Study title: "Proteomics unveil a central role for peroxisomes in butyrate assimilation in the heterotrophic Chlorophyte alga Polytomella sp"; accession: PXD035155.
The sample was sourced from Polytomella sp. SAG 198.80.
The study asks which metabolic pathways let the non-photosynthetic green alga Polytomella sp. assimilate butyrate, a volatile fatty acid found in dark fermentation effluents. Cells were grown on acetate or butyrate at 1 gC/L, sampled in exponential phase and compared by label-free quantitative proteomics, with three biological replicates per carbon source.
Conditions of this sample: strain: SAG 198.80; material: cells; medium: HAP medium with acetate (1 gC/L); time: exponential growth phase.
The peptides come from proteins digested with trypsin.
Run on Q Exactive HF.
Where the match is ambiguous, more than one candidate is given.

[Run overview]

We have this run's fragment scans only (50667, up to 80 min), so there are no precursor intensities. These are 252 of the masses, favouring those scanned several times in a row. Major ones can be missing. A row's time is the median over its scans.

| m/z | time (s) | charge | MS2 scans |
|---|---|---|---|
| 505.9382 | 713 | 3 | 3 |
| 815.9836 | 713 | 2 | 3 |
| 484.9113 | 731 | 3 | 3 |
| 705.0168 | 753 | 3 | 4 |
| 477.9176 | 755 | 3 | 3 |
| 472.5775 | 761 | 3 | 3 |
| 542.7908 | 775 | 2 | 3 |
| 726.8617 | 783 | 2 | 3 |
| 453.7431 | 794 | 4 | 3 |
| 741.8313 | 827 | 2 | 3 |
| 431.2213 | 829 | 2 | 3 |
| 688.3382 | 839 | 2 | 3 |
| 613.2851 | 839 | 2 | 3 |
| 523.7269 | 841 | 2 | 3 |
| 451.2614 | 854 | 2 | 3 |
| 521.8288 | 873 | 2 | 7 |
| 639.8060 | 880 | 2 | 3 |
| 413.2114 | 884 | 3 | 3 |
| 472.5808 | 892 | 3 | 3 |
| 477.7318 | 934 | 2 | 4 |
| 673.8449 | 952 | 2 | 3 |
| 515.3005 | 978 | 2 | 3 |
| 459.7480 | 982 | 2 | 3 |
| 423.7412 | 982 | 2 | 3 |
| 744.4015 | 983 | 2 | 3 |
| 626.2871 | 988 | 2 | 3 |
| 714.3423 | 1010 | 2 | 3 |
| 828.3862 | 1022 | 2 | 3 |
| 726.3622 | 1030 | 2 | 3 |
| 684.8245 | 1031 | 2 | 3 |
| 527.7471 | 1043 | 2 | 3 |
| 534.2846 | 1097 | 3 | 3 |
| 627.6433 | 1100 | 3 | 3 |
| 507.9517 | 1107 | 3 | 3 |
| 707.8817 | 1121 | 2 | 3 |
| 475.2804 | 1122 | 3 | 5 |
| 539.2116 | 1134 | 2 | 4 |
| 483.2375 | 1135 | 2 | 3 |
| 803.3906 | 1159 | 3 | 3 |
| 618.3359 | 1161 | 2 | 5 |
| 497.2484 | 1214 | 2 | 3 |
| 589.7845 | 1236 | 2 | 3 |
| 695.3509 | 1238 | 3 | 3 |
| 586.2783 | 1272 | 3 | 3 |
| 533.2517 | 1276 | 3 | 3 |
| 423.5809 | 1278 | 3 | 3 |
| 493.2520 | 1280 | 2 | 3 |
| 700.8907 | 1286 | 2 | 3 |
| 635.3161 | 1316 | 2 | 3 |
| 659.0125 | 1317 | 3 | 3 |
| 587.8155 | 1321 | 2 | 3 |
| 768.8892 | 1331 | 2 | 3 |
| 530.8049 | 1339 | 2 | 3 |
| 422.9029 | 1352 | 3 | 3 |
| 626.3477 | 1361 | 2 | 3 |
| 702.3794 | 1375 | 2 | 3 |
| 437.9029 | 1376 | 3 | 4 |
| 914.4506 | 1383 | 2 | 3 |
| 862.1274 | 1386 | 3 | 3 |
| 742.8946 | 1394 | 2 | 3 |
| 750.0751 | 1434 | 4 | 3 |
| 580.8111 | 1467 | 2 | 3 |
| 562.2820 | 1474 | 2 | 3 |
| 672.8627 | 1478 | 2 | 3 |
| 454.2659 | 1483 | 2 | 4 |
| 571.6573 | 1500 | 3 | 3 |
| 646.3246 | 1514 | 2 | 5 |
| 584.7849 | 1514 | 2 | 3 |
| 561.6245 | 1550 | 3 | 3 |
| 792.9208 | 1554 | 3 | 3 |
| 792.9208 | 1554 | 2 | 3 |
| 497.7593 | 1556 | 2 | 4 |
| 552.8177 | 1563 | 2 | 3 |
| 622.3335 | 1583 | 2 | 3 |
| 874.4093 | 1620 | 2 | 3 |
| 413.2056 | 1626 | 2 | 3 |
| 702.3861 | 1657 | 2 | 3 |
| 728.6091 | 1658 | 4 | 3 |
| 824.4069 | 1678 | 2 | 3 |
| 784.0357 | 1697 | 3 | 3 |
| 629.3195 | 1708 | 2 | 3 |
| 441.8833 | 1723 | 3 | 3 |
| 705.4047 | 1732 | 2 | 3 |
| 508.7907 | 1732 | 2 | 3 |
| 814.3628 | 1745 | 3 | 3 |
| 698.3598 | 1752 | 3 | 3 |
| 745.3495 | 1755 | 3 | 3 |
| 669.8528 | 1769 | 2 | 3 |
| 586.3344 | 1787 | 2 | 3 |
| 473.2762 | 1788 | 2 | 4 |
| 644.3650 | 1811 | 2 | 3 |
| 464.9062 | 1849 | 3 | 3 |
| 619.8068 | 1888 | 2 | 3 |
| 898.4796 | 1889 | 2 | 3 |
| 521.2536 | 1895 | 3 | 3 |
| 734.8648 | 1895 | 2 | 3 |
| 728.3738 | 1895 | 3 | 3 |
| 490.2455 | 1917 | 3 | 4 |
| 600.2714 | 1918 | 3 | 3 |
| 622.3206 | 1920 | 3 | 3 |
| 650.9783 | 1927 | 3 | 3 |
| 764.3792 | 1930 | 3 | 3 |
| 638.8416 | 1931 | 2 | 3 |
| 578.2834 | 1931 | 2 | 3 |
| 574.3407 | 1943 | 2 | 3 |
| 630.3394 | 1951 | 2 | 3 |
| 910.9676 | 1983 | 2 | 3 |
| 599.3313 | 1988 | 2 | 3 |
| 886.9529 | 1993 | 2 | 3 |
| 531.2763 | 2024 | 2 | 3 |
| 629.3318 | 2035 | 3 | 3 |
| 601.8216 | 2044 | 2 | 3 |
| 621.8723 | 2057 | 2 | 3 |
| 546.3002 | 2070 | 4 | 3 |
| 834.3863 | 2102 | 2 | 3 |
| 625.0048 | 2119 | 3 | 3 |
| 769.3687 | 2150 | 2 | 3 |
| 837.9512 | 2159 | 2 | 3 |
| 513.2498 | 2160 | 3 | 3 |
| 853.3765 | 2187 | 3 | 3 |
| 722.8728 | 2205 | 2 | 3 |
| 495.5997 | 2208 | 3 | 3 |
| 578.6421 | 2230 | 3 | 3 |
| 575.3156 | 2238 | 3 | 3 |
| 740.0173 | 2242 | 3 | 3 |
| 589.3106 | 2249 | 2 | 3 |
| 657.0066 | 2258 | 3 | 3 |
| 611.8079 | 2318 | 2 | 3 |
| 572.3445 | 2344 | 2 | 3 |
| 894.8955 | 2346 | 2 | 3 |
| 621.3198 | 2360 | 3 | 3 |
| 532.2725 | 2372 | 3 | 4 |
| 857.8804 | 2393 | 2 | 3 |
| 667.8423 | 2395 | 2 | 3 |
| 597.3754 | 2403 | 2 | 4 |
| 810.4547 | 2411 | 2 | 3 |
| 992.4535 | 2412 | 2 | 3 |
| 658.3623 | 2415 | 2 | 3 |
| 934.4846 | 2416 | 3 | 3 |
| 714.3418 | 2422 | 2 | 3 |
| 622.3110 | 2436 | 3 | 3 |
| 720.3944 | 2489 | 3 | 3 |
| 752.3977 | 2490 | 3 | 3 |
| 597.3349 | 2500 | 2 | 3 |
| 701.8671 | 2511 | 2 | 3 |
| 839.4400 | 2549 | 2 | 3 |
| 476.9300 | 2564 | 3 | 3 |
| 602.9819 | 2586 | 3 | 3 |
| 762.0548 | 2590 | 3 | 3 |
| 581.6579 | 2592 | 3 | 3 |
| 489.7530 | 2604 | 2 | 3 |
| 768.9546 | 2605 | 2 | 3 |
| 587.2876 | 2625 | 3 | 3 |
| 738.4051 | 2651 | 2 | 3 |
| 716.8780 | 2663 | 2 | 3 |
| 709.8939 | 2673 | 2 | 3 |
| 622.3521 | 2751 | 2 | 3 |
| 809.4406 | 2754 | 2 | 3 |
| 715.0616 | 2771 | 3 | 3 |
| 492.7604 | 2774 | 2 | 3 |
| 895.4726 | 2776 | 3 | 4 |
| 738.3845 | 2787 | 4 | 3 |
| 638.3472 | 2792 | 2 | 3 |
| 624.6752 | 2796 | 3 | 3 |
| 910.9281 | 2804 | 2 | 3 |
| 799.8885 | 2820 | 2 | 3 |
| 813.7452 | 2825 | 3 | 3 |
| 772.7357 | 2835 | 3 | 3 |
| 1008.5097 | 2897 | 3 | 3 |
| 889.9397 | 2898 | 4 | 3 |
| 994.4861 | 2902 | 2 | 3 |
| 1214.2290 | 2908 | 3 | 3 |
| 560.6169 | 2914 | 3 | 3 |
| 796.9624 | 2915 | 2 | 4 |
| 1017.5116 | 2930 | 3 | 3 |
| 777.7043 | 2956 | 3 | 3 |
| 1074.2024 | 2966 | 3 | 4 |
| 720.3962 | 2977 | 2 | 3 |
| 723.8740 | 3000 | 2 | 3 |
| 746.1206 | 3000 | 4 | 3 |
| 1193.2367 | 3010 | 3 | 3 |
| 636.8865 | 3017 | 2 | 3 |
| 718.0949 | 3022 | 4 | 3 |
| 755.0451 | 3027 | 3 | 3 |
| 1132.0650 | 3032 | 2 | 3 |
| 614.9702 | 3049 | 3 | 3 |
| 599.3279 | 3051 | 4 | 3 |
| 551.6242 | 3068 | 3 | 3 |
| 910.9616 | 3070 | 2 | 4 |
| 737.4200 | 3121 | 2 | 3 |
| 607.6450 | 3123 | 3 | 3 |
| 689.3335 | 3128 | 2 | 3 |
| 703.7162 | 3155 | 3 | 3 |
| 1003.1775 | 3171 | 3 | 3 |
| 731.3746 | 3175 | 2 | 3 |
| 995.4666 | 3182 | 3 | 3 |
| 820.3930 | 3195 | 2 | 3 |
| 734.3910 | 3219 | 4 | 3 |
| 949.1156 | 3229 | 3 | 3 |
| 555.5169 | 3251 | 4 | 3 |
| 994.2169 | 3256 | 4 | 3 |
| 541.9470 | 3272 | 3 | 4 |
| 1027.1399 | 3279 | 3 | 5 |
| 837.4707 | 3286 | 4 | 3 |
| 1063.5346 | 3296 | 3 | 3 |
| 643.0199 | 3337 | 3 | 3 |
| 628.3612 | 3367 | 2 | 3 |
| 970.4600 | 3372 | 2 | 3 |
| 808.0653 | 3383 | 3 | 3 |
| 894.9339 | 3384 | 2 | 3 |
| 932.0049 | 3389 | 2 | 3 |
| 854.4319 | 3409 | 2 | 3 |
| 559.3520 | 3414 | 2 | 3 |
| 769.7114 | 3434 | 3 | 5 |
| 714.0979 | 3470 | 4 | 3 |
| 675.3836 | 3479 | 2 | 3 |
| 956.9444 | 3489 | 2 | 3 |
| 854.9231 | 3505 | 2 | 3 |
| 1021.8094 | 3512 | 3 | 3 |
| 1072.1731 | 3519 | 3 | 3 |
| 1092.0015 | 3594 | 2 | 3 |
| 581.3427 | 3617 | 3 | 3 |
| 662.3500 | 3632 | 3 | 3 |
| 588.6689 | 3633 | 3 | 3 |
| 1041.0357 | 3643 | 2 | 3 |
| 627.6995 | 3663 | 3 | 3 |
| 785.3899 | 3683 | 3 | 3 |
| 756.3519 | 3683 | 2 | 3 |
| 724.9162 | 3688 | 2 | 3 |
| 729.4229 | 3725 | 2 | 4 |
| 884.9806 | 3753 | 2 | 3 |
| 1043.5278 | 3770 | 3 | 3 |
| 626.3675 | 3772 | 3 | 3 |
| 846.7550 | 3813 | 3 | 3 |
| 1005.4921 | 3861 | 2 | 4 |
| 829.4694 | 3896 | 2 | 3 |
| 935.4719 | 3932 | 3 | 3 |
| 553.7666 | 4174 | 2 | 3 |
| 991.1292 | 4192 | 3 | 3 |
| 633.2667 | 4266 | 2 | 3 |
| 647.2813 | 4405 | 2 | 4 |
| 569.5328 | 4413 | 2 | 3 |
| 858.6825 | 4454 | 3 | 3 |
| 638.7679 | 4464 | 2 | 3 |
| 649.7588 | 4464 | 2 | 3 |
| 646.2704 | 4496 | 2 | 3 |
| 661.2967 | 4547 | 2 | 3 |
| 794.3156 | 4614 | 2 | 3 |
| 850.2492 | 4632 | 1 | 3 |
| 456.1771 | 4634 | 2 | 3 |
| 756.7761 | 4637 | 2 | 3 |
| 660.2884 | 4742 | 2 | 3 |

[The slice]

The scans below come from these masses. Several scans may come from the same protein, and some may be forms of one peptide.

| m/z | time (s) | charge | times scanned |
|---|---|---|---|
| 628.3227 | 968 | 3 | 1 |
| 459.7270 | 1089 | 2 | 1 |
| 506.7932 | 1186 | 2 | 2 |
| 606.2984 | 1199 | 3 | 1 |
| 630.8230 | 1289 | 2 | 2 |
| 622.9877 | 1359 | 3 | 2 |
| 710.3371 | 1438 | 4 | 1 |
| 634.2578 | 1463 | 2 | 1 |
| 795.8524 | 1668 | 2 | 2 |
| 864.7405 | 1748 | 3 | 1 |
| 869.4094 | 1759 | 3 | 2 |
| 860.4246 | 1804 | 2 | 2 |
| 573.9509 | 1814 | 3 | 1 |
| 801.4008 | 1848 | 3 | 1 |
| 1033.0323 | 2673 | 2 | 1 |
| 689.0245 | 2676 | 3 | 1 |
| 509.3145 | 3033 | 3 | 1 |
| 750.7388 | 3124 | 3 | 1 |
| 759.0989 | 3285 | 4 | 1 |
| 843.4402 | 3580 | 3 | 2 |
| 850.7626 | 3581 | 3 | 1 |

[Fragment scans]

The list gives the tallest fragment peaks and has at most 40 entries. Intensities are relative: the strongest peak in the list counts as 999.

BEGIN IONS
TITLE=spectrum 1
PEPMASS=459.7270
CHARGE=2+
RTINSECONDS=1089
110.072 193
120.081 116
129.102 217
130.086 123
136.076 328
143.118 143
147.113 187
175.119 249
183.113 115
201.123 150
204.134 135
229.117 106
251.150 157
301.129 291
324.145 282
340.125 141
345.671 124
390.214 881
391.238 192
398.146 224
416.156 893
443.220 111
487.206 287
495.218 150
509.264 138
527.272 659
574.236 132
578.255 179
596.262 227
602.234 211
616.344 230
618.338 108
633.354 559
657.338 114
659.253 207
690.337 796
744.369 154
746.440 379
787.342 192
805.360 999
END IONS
Peptide call: VEEEDIGK (prob. 0.75)
Peak annotations: y1-H2O (129.102), y1-NH3 (130.086), y1 (147.113), a2 (201.123), y2 (204.134), b2 (229.117), y6++ (345.671), b4 (487.206), a5 (574.236), b5 (602.234), y6 (690.337)

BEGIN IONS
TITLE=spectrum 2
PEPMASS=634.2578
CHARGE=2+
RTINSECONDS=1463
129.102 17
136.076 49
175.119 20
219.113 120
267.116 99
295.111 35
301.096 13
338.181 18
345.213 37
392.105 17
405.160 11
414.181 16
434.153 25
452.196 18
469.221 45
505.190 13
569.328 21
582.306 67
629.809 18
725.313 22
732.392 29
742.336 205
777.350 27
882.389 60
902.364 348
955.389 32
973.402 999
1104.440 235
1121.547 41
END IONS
Peptide call: no peptide assigned

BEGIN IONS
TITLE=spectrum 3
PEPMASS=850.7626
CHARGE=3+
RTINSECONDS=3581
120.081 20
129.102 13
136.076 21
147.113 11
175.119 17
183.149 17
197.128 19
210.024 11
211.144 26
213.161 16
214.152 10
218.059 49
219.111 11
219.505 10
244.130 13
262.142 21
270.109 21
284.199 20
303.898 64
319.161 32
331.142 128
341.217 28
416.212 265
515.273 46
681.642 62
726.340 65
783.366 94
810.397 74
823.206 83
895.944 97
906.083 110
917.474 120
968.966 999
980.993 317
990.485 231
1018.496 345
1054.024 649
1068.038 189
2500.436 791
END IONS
Peptide call: C(+57.02)GLLFGLPIVLDTDREDVVPGDK and a sodium ion in place of a proton (+21.982 Da), position not fixed by the fragments (prob. 0.40)
Peak annotations: Imm-F (120.081), y1-H2O (129.102), y1 (147.113), internal LP-CO (183.149), internal VP (197.128), internal LP (211.144), internal IV (213.161), b2 (218.059), y2-H2O (244.130), y2 (262.142), internal PGD (270.109), y3 (319.161), b3 (331.142), y4 (416.212), y5 (515.273), b17++ (968.966), b18++ (1018.496), y19++ (1054.024), b19++ (1068.038)

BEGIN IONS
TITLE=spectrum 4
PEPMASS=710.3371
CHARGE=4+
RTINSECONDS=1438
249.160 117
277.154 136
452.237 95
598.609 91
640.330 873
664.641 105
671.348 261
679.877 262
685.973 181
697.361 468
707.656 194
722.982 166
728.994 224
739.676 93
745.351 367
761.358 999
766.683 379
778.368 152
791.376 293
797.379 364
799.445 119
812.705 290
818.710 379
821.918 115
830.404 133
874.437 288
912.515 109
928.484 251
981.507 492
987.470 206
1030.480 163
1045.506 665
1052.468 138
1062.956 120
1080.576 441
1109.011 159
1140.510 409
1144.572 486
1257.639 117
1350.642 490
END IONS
Peptide call: none found

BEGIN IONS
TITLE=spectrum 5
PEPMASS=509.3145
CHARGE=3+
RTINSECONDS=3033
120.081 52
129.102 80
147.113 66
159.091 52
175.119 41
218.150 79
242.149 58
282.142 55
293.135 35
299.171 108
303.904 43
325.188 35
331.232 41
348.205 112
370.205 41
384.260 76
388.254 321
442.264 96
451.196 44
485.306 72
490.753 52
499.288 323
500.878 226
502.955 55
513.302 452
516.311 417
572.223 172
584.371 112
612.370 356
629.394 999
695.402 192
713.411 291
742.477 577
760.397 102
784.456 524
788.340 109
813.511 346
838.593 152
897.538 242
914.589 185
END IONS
Peptide call: KLEAAVTALLQGLAK (prob. 0.99)
Peak annotations: y1-H2O (129.102), y1 (147.113), y2 (218.150), internal LQ (242.149), internal LQG (299.171), y3 (331.232), b7-H2O++ (348.205), internal QGLA (370.205), y4 (388.254), b4 (442.264), a5 (485.306), y5-NH3 (499.288), b5 (513.302), y5 (516.311), a6 (584.371), b6 (612.370), y6 (629.394), b7-H2O (695.402), b7 (713.411), y7 (742.477), b8 (784.456), y8 (813.511), b9 (897.538)

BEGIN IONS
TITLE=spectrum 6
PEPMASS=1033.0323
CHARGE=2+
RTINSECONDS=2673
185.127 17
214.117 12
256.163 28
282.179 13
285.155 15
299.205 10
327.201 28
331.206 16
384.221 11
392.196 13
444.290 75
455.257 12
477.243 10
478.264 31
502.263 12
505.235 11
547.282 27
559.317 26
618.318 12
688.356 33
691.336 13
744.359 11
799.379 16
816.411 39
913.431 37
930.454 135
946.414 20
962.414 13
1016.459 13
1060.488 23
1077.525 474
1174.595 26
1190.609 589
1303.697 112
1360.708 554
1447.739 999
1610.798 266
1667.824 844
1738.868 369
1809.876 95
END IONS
Peptide call: LAAAAGYSGIIFNQEDLGVR (prob. 0.99)
Peak annotations: b2 (185.127), internal AAA (214.117), b3 (256.163), internal AAAA (285.155), a4 (299.205), b4 (327.201), y3 (331.206), y4 (444.290), b6 (455.257), y5 (559.317), b7 (618.318), y6 (688.356), b9-H2O (744.359), y7-NH3 (799.379), y7 (816.411), y8-NH3 (913.431), y8 (930.454), y9-NH3 (1060.488), y9 (1077.525), y10 (1190.609), y11 (1303.697), y12 (1360.708), y13 (1447.739), y14 (1610.798), y15 (1667.824), y16 (1738.868), y17 (1809.876)

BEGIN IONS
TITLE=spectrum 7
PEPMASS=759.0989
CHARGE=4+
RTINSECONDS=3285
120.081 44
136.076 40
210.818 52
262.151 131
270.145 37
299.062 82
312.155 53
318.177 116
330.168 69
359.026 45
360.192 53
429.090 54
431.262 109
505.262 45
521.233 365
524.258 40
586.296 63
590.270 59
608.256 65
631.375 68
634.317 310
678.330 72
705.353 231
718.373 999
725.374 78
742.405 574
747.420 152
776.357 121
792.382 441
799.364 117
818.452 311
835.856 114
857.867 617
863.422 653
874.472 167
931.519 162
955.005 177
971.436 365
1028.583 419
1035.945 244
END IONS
Peptide call: no confident match

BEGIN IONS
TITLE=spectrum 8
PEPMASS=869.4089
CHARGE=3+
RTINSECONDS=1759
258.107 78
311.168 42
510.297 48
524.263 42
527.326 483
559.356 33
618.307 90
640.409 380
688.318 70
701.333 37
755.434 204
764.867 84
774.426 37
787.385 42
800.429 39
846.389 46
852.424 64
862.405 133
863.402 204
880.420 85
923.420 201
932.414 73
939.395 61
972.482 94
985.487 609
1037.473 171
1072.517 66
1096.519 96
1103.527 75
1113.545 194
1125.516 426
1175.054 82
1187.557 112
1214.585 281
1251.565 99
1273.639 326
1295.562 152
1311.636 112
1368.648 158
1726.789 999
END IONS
Peptide call: EGAVC(+71.04)LVHPTC(+57.02)GPTQDDDIPGVVR (prob. 0.40)
Peak annotations: b3 (258.107), y5-NH3 (510.297), internal C(+71.04)LVH (524.263), y5 (527.326), y6 (640.409), y7 (755.434), b8-H2O (862.405), precursor-H2O+++ (863.402), b8 (880.420), y17-H2O++ (923.420), y17++ (932.414), y9 (985.487), y10-NH3 (1096.519), y10 (1113.545), y20++ (1125.516), y21++ (1175.054), y11 (1214.585), b12 (1295.562), y12 (1311.636), y13 (1368.648), y16 (1726.789)

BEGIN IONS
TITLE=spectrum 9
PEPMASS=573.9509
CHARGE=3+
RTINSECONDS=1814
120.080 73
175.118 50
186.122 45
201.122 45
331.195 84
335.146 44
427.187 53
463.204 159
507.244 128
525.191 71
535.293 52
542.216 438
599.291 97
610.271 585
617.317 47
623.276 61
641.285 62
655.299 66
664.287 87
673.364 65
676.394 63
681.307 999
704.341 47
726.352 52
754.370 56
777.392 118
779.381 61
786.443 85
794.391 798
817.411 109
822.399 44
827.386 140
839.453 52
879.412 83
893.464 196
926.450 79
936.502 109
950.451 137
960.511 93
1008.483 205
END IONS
Peptide call: ATLPSNQDVLAFQC(+57.02)R (prob. 0.99)
Peak annotations: Imm-F (120.080), y1 (175.118), y2 (335.146), internal PSNQ (427.187), y3 (463.204), internal PSNQD (542.216), y4 (610.271), internal PSNQDV (641.285), y5-NH3 (664.287), y5 (681.307), y6 (794.391), b8 (827.386), y7 (893.464), b9 (926.450), y8 (1008.483)

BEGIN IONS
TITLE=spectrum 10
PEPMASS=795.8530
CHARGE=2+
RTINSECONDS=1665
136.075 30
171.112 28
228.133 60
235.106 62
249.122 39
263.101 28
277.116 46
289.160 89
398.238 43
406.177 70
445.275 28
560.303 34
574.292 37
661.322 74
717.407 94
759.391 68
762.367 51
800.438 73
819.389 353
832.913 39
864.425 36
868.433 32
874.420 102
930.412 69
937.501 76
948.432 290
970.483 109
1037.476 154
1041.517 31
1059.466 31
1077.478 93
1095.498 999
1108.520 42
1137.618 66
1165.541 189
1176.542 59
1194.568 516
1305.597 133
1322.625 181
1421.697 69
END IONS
Peptide call: DFYGAYDAQDLANK (prob. 0.99)
Peak annotations: Imm-Y (136.075), a2 (235.106), b2 (263.101), y4 (445.275), y5 (560.303), y7 (759.391), y8 (874.420), y9 (1037.476), y10 (1108.520), y11 (1165.541)

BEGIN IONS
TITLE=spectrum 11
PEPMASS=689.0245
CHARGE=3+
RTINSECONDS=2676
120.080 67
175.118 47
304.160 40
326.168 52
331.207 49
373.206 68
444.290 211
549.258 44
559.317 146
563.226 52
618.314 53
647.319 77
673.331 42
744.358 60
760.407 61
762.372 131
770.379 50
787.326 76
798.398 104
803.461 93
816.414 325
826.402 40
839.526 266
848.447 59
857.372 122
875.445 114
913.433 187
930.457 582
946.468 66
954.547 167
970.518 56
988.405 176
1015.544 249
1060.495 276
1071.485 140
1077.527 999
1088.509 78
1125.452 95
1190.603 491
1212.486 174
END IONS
Same neutral mass as scan 6, in a different charge state and at about the same time. Recurring here: scan 6's b7, y3, y4, y5, y7, y8, y9 and y10.
Peptide call: LAAAAGYSGIIFNQEDLGVR (prob. 0.99)
Peak annotations: Imm-F (120.080), y1 (175.118), y3 (331.207), y4 (444.290), y5 (559.317), b7 (618.314), b9-H2O (744.358), b9 (762.372), y7-H2O (798.398), y7 (816.414), y8-NH3 (913.433), y8 (930.457), b11-H2O (970.518), y9-NH3 (1060.495), y9 (1077.527), y10 (1190.603)

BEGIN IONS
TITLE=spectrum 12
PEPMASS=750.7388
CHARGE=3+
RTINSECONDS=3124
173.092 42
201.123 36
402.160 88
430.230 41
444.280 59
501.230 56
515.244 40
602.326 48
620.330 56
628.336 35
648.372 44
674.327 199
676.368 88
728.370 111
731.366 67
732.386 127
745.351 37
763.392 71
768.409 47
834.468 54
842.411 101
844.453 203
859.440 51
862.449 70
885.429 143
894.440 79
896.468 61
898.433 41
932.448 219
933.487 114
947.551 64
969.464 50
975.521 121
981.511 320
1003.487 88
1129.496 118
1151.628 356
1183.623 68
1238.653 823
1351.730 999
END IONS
Peptide call: TAIVDTNAIISGLHLENLAER (prob. 0.90)
Peak annotations: b2 (173.092), internal IS (201.123), internal DTNA (402.160), y5 (602.326), y12++ (676.368), y6 (731.366), y7 (844.453), y17++ (933.487), y8 (981.511), y10 (1151.628), y11 (1238.653), y12 (1351.730)

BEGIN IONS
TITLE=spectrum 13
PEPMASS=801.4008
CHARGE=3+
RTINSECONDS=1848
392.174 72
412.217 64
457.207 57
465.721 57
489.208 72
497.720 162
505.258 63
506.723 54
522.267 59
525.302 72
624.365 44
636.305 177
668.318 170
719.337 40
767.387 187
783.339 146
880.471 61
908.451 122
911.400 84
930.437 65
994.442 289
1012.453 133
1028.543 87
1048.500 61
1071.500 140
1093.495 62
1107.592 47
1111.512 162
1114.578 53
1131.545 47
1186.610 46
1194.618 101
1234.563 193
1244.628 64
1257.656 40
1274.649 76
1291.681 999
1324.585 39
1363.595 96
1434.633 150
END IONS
Peptide call: HAAELNM(+15.99)QTVPSLNIVYTEQK (prob. 0.99)
Peak annotations: b7++ (392.174), internal PSLN (412.217), b9-H2O++ (497.720), y4 (505.258), b9++ (506.723), b5 (522.267), internal PSLNI (525.302), internal PSLNIV (624.365), b6 (636.305), y5 (668.318), b7-CH4SO (719.337), y6 (767.387), b7 (783.339), y7 (880.471), b8 (911.400), b9-H2O (994.442), b9 (1012.453), b10-H2O (1093.495), y9 (1107.592), b10 (1111.512), y10 (1194.618), y11-NH3 (1274.649), y11 (1291.681)

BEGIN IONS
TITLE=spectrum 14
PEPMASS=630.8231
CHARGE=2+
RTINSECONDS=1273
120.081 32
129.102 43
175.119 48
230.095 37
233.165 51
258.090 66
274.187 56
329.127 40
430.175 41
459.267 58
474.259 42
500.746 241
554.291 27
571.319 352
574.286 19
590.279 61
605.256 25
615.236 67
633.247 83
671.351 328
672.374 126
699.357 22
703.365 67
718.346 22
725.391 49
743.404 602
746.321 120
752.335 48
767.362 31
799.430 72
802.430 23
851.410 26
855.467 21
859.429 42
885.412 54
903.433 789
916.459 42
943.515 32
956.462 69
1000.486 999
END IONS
Peptide call: IFPC(+57.02)ATPAEVR (prob. 0.99)
Peak annotations: Imm-F (120.081), y1 (175.119), internal PC(+57.02)-CO (230.095), a2 (233.165), internal PC(+57.02) (258.090), y2 (274.187), internal PC(+57.02)A (329.127), internal PC(+57.02)AT (430.175), y9++ (500.746), y5-NH3 (554.291), y5 (571.319), y10++ (574.286), y7-H2O (725.391), y7 (743.404), y8 (903.433), y9 (1000.486)

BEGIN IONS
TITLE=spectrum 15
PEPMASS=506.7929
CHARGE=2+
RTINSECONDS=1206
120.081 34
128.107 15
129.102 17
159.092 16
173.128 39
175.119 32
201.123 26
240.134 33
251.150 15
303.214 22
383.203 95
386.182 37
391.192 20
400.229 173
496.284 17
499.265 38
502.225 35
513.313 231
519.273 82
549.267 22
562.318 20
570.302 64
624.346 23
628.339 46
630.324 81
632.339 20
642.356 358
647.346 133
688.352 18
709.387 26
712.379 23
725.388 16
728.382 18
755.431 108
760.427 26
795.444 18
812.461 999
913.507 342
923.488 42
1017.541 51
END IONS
Peptide call: VTGLELPQR (prob. 0.99)
Peak annotations: a2 (173.128), y1 (175.119), b2 (201.123), b3-H2O (240.134), y3-NH3 (383.203), y3 (400.229), y4-NH3 (496.284), y4 (513.313), y5-H2O (624.346), y5 (642.356), y7 (812.461), y8 (913.507)
Likely co-fragmented peptide: FTHLAWIQTDRK/3 at m/z 505.94, with y2 (303.214), b3 (386.182), b4 (499.265), b5 (570.302), y5 (647.346), y6 (760.427), y8 (1017.541)

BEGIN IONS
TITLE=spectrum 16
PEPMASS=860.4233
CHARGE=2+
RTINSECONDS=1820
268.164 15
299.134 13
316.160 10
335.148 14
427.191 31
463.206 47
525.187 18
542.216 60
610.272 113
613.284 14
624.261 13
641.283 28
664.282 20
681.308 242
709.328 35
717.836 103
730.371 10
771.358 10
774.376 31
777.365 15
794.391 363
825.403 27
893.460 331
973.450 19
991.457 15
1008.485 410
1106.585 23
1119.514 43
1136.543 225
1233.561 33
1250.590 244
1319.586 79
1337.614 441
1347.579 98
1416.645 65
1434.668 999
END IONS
The same neutral mass as scan 9, at another charge and at about the same time. The peaks in common include that scan's y2, y3, y4, y5, y6, y7 and y8.
Peptide call: ATLPSNQDVLAFQC(+57.02)R (prob. 0.99)
Peak annotations: b3-H2O (268.164), internal PSN (299.134), y2 (335.148), internal PSNQ (427.191), y3 (463.206), internal PSNQD (542.216), y4 (610.272), internal PSNQDV (641.283), y5-NH3 (664.282), y5 (681.308), y12-NH3++ (709.328), y12++ (717.836), y13++ (774.376), y6-NH3 (777.365), y6 (794.391), y7 (893.460), y8-NH3 (991.457), y8 (1008.485), y9-NH3 (1119.514), y9 (1136.543), y10-NH3 (1233.561), y10 (1250.590), y11 (1337.614), y12-H2O (1416.645), y12 (1434.668)

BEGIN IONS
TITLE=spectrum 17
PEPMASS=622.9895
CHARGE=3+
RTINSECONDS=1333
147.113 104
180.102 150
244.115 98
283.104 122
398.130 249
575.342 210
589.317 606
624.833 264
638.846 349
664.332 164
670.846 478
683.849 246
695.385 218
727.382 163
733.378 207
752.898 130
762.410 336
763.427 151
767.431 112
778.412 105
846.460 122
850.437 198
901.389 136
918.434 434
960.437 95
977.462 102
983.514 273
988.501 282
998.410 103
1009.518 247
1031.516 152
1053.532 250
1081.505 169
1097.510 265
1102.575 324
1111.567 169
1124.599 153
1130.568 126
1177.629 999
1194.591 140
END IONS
Peptide call: LMNLM(+15.99)APANQHQELIK (prob. 0.55); else LM(+15.99)NLMAPANQHQELIK (prob. 0.35)
Localization is not certain.
Peak annotations, taking the likeliest candidate: y1 (147.113), y10++ (589.317), y11++ (624.833), y6 (767.431), y10 (1177.629)

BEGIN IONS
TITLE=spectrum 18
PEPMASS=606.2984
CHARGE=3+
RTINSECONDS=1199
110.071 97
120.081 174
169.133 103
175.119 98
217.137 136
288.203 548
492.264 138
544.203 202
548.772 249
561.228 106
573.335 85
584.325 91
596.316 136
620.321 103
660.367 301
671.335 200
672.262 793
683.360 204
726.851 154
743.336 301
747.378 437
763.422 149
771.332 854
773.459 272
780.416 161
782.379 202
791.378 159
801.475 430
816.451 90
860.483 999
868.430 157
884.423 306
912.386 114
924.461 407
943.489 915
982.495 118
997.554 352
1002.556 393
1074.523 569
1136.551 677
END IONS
Peptide call: FAQETGDAHSLSAVDIR (prob. 0.99)
Peak annotations: Imm-H (110.071), Imm-F (120.081), y1 (175.119), y2 (288.203), y5 (573.335), y6 (660.367), y13++ (671.335), y14-H2O++ (726.851), y15-NH3++ (791.378), y8 (860.483)

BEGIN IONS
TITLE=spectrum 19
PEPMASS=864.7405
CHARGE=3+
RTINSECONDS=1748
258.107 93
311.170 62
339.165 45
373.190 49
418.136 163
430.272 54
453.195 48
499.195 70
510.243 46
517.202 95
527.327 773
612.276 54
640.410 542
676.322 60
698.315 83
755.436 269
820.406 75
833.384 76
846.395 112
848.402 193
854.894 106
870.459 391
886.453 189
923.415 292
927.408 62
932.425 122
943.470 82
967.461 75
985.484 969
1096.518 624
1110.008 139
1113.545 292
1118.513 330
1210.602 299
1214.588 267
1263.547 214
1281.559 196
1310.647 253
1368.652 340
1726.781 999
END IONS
Peptide call: EGAVC(+57.02)LVHPTC(+57.02)GPTQDDDIPGVVR (prob. 0.99)
Peak annotations: b3 (258.107), b4-H2O (339.165), y4 (430.272), b5-H2O (499.195), internal C(+57.02)LVH (510.243), b5 (517.202), y5 (527.327), b6-H2O (612.276), y6 (640.410), y13-NH3++ (676.322), y7 (755.436), b8-H2O (848.402), y16-H2O++ (854.894), y8 (870.459), y17-H2O++ (923.415), y17++ (932.425), y9-H2O (967.461), y9 (985.484), y10-NH3 (1096.518), y20-NH3++ (1110.008), y10 (1113.545), y20++ (1118.513), y11 (1214.588), b12-H2O (1263.547), b12 (1281.559), y13 (1368.652), y16 (1726.781)

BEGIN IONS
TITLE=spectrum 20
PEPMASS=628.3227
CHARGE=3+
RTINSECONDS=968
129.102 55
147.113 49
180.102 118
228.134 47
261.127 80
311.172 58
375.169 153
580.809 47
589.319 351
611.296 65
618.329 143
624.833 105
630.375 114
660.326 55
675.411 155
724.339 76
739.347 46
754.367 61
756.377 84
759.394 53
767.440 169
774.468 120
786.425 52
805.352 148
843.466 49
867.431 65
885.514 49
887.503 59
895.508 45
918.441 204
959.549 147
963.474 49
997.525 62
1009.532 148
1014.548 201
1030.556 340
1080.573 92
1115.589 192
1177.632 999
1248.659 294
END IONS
Peptide call: LM(+15.99)NLM(+15.99)APANQHQELIK (prob. 0.99)
Peak annotations: y1-H2O (129.102), y1 (147.113), internal NL (228.134), b2 (261.127), b3-CH4SO (311.172), b3 (375.169), y10-NH3++ (580.809), y10++ (589.319), y11++ (624.833), y5 (630.375), y6 (767.440), y7 (895.508), y8 (1009.532), y9 (1080.573), y10 (1177.632), y11 (1248.659)

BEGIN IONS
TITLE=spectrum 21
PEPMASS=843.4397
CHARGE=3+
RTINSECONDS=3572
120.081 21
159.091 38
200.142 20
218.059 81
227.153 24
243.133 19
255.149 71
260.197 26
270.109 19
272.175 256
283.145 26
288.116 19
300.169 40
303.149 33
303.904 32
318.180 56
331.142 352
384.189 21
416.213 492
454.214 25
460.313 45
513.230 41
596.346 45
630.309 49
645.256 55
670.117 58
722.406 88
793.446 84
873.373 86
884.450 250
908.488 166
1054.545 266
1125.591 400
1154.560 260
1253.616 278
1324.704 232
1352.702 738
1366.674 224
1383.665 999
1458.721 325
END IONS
Peptide call: C(+57.02)GLLFGLPIVLDTDREDVVPGDK (prob. 0.60)
Peak annotations: Imm-F (120.081), b2 (218.059), internal PGD (270.109), a3 (303.149), internal LFG (318.180), b3 (331.142), y4 (416.213), y6-H2O (596.346), b6-H2O (630.309), y16++ (884.450), b21-NH3++ (1125.591), y13 (1458.721)

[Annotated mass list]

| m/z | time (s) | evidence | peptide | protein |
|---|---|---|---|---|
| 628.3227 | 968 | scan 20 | LM(+15.99)NLM(+15.99)APANQHQELIK | sulfate adenylyltransferase (A0A7S0UMV0) |
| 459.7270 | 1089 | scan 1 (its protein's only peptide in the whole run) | VEEEDIGK (uncertain) | Uncharacterized protein (A0A7S0V1R6), if the peptide is right (rests on one peptide) |
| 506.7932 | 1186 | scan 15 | VTGLELPQR | sulfate adenylyltransferase (A0A7S0UMV0) |
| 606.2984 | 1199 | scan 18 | FAQETGDAHSLSAVDIR | PIN domain-containing protein (A0A7S0YFH1) |
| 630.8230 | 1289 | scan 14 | IFPC(+57.02)ATPAEVR | sulfate adenylyltransferase (A0A7S0UMV0) |
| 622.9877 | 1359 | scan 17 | LMNLM(+15.99)APANQHQELIK (site uncertain) | sulfate adenylyltransferase (A0A7S0UMV0) |
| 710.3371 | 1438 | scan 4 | unknown | - |
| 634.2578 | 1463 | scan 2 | unknown | - |
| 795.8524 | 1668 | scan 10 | DFYGAYDAQDLANK | sulfate adenylyltransferase (A0A7S0UMV0) |
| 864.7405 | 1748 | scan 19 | EGAVC(+57.02)LVHPTC(+57.02)GPTQDDDIPGVVR | sulfate adenylyltransferase (A0A7S0UMV0) |
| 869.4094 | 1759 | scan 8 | EGAVC(+71.04)LVHPTC(+57.02)GPTQDDDIPGVVR (only a guess) | sulfate adenylyltransferase (A0A7S0UMV0), if the peptide is right |
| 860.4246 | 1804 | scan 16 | ATLPSNQDVLAFQC(+57.02)R | sulfate adenylyltransferase (A0A7S0UMV0) |
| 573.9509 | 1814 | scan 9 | ATLPSNQDVLAFQC(+57.02)R | sulfate adenylyltransferase (A0A7S0UMV0) |
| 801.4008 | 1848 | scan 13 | HAAELNM(+15.99)QTVPSLNIVYTEQK | sulfate adenylyltransferase (A0A7S0UMV0) |
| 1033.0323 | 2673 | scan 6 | LAAAAGYSGIIFNQEDLGVR | Arginine biosynthesis protein (A6XGV5) |
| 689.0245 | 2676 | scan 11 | LAAAAGYSGIIFNQEDLGVR | Arginine biosynthesis protein (A6XGV5) |
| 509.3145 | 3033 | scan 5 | KLEAAVTALLQGLAK | Arginine biosynthesis protein (A6XGV5) |
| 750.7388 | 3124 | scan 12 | TAIVDTNAIISGLHLENLAER | PIN domain-containing protein (A0A7S0YFH1) |
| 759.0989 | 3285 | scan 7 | unknown | - |
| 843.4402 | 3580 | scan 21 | C(+57.02)GLLFGLPIVLDTDREDVVPGDK (uncertain) | sulfate adenylyltransferase (A0A7S0UMV0), if the peptide is right |
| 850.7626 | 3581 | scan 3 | C(+57.02)GLLFGLPIVLDTDREDVVPGDK, carrying a sodium ion in place of a proton (+21.982 Da) at an undetermined site (only a guess) | sulfate adenylyltransferase (A0A7S0UMV0), if the peptide is right |

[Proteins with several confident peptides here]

- Scans 5, 6 and 11: 2 peptides of Arginine biosynthesis protein (A6XGV5, Polytomella parva). These scans cover residues 75-89 and 142-161 of its 218 residues.
- Scans 9, 10, 13, 14, 15, 16, 17, 19 and 20: 7 peptides of sulfate adenylyltransferase (PPAR00522_LOCUS951, A0A7S0UMV0, Polytomella parva). These scans cover residues 65-80, 206-240, 262-285 and 350-384 of its 437 residues. Scans 3, 8 and 21 may belong here too.
- Scans 12 and 18: 2 peptides of PIN domain-containing protein (PPAR00522_LOCUS3905, A0A7S0YFH1, Polytomella parva). These scans cover residues 30-50 and 93-109 of its 320 residues.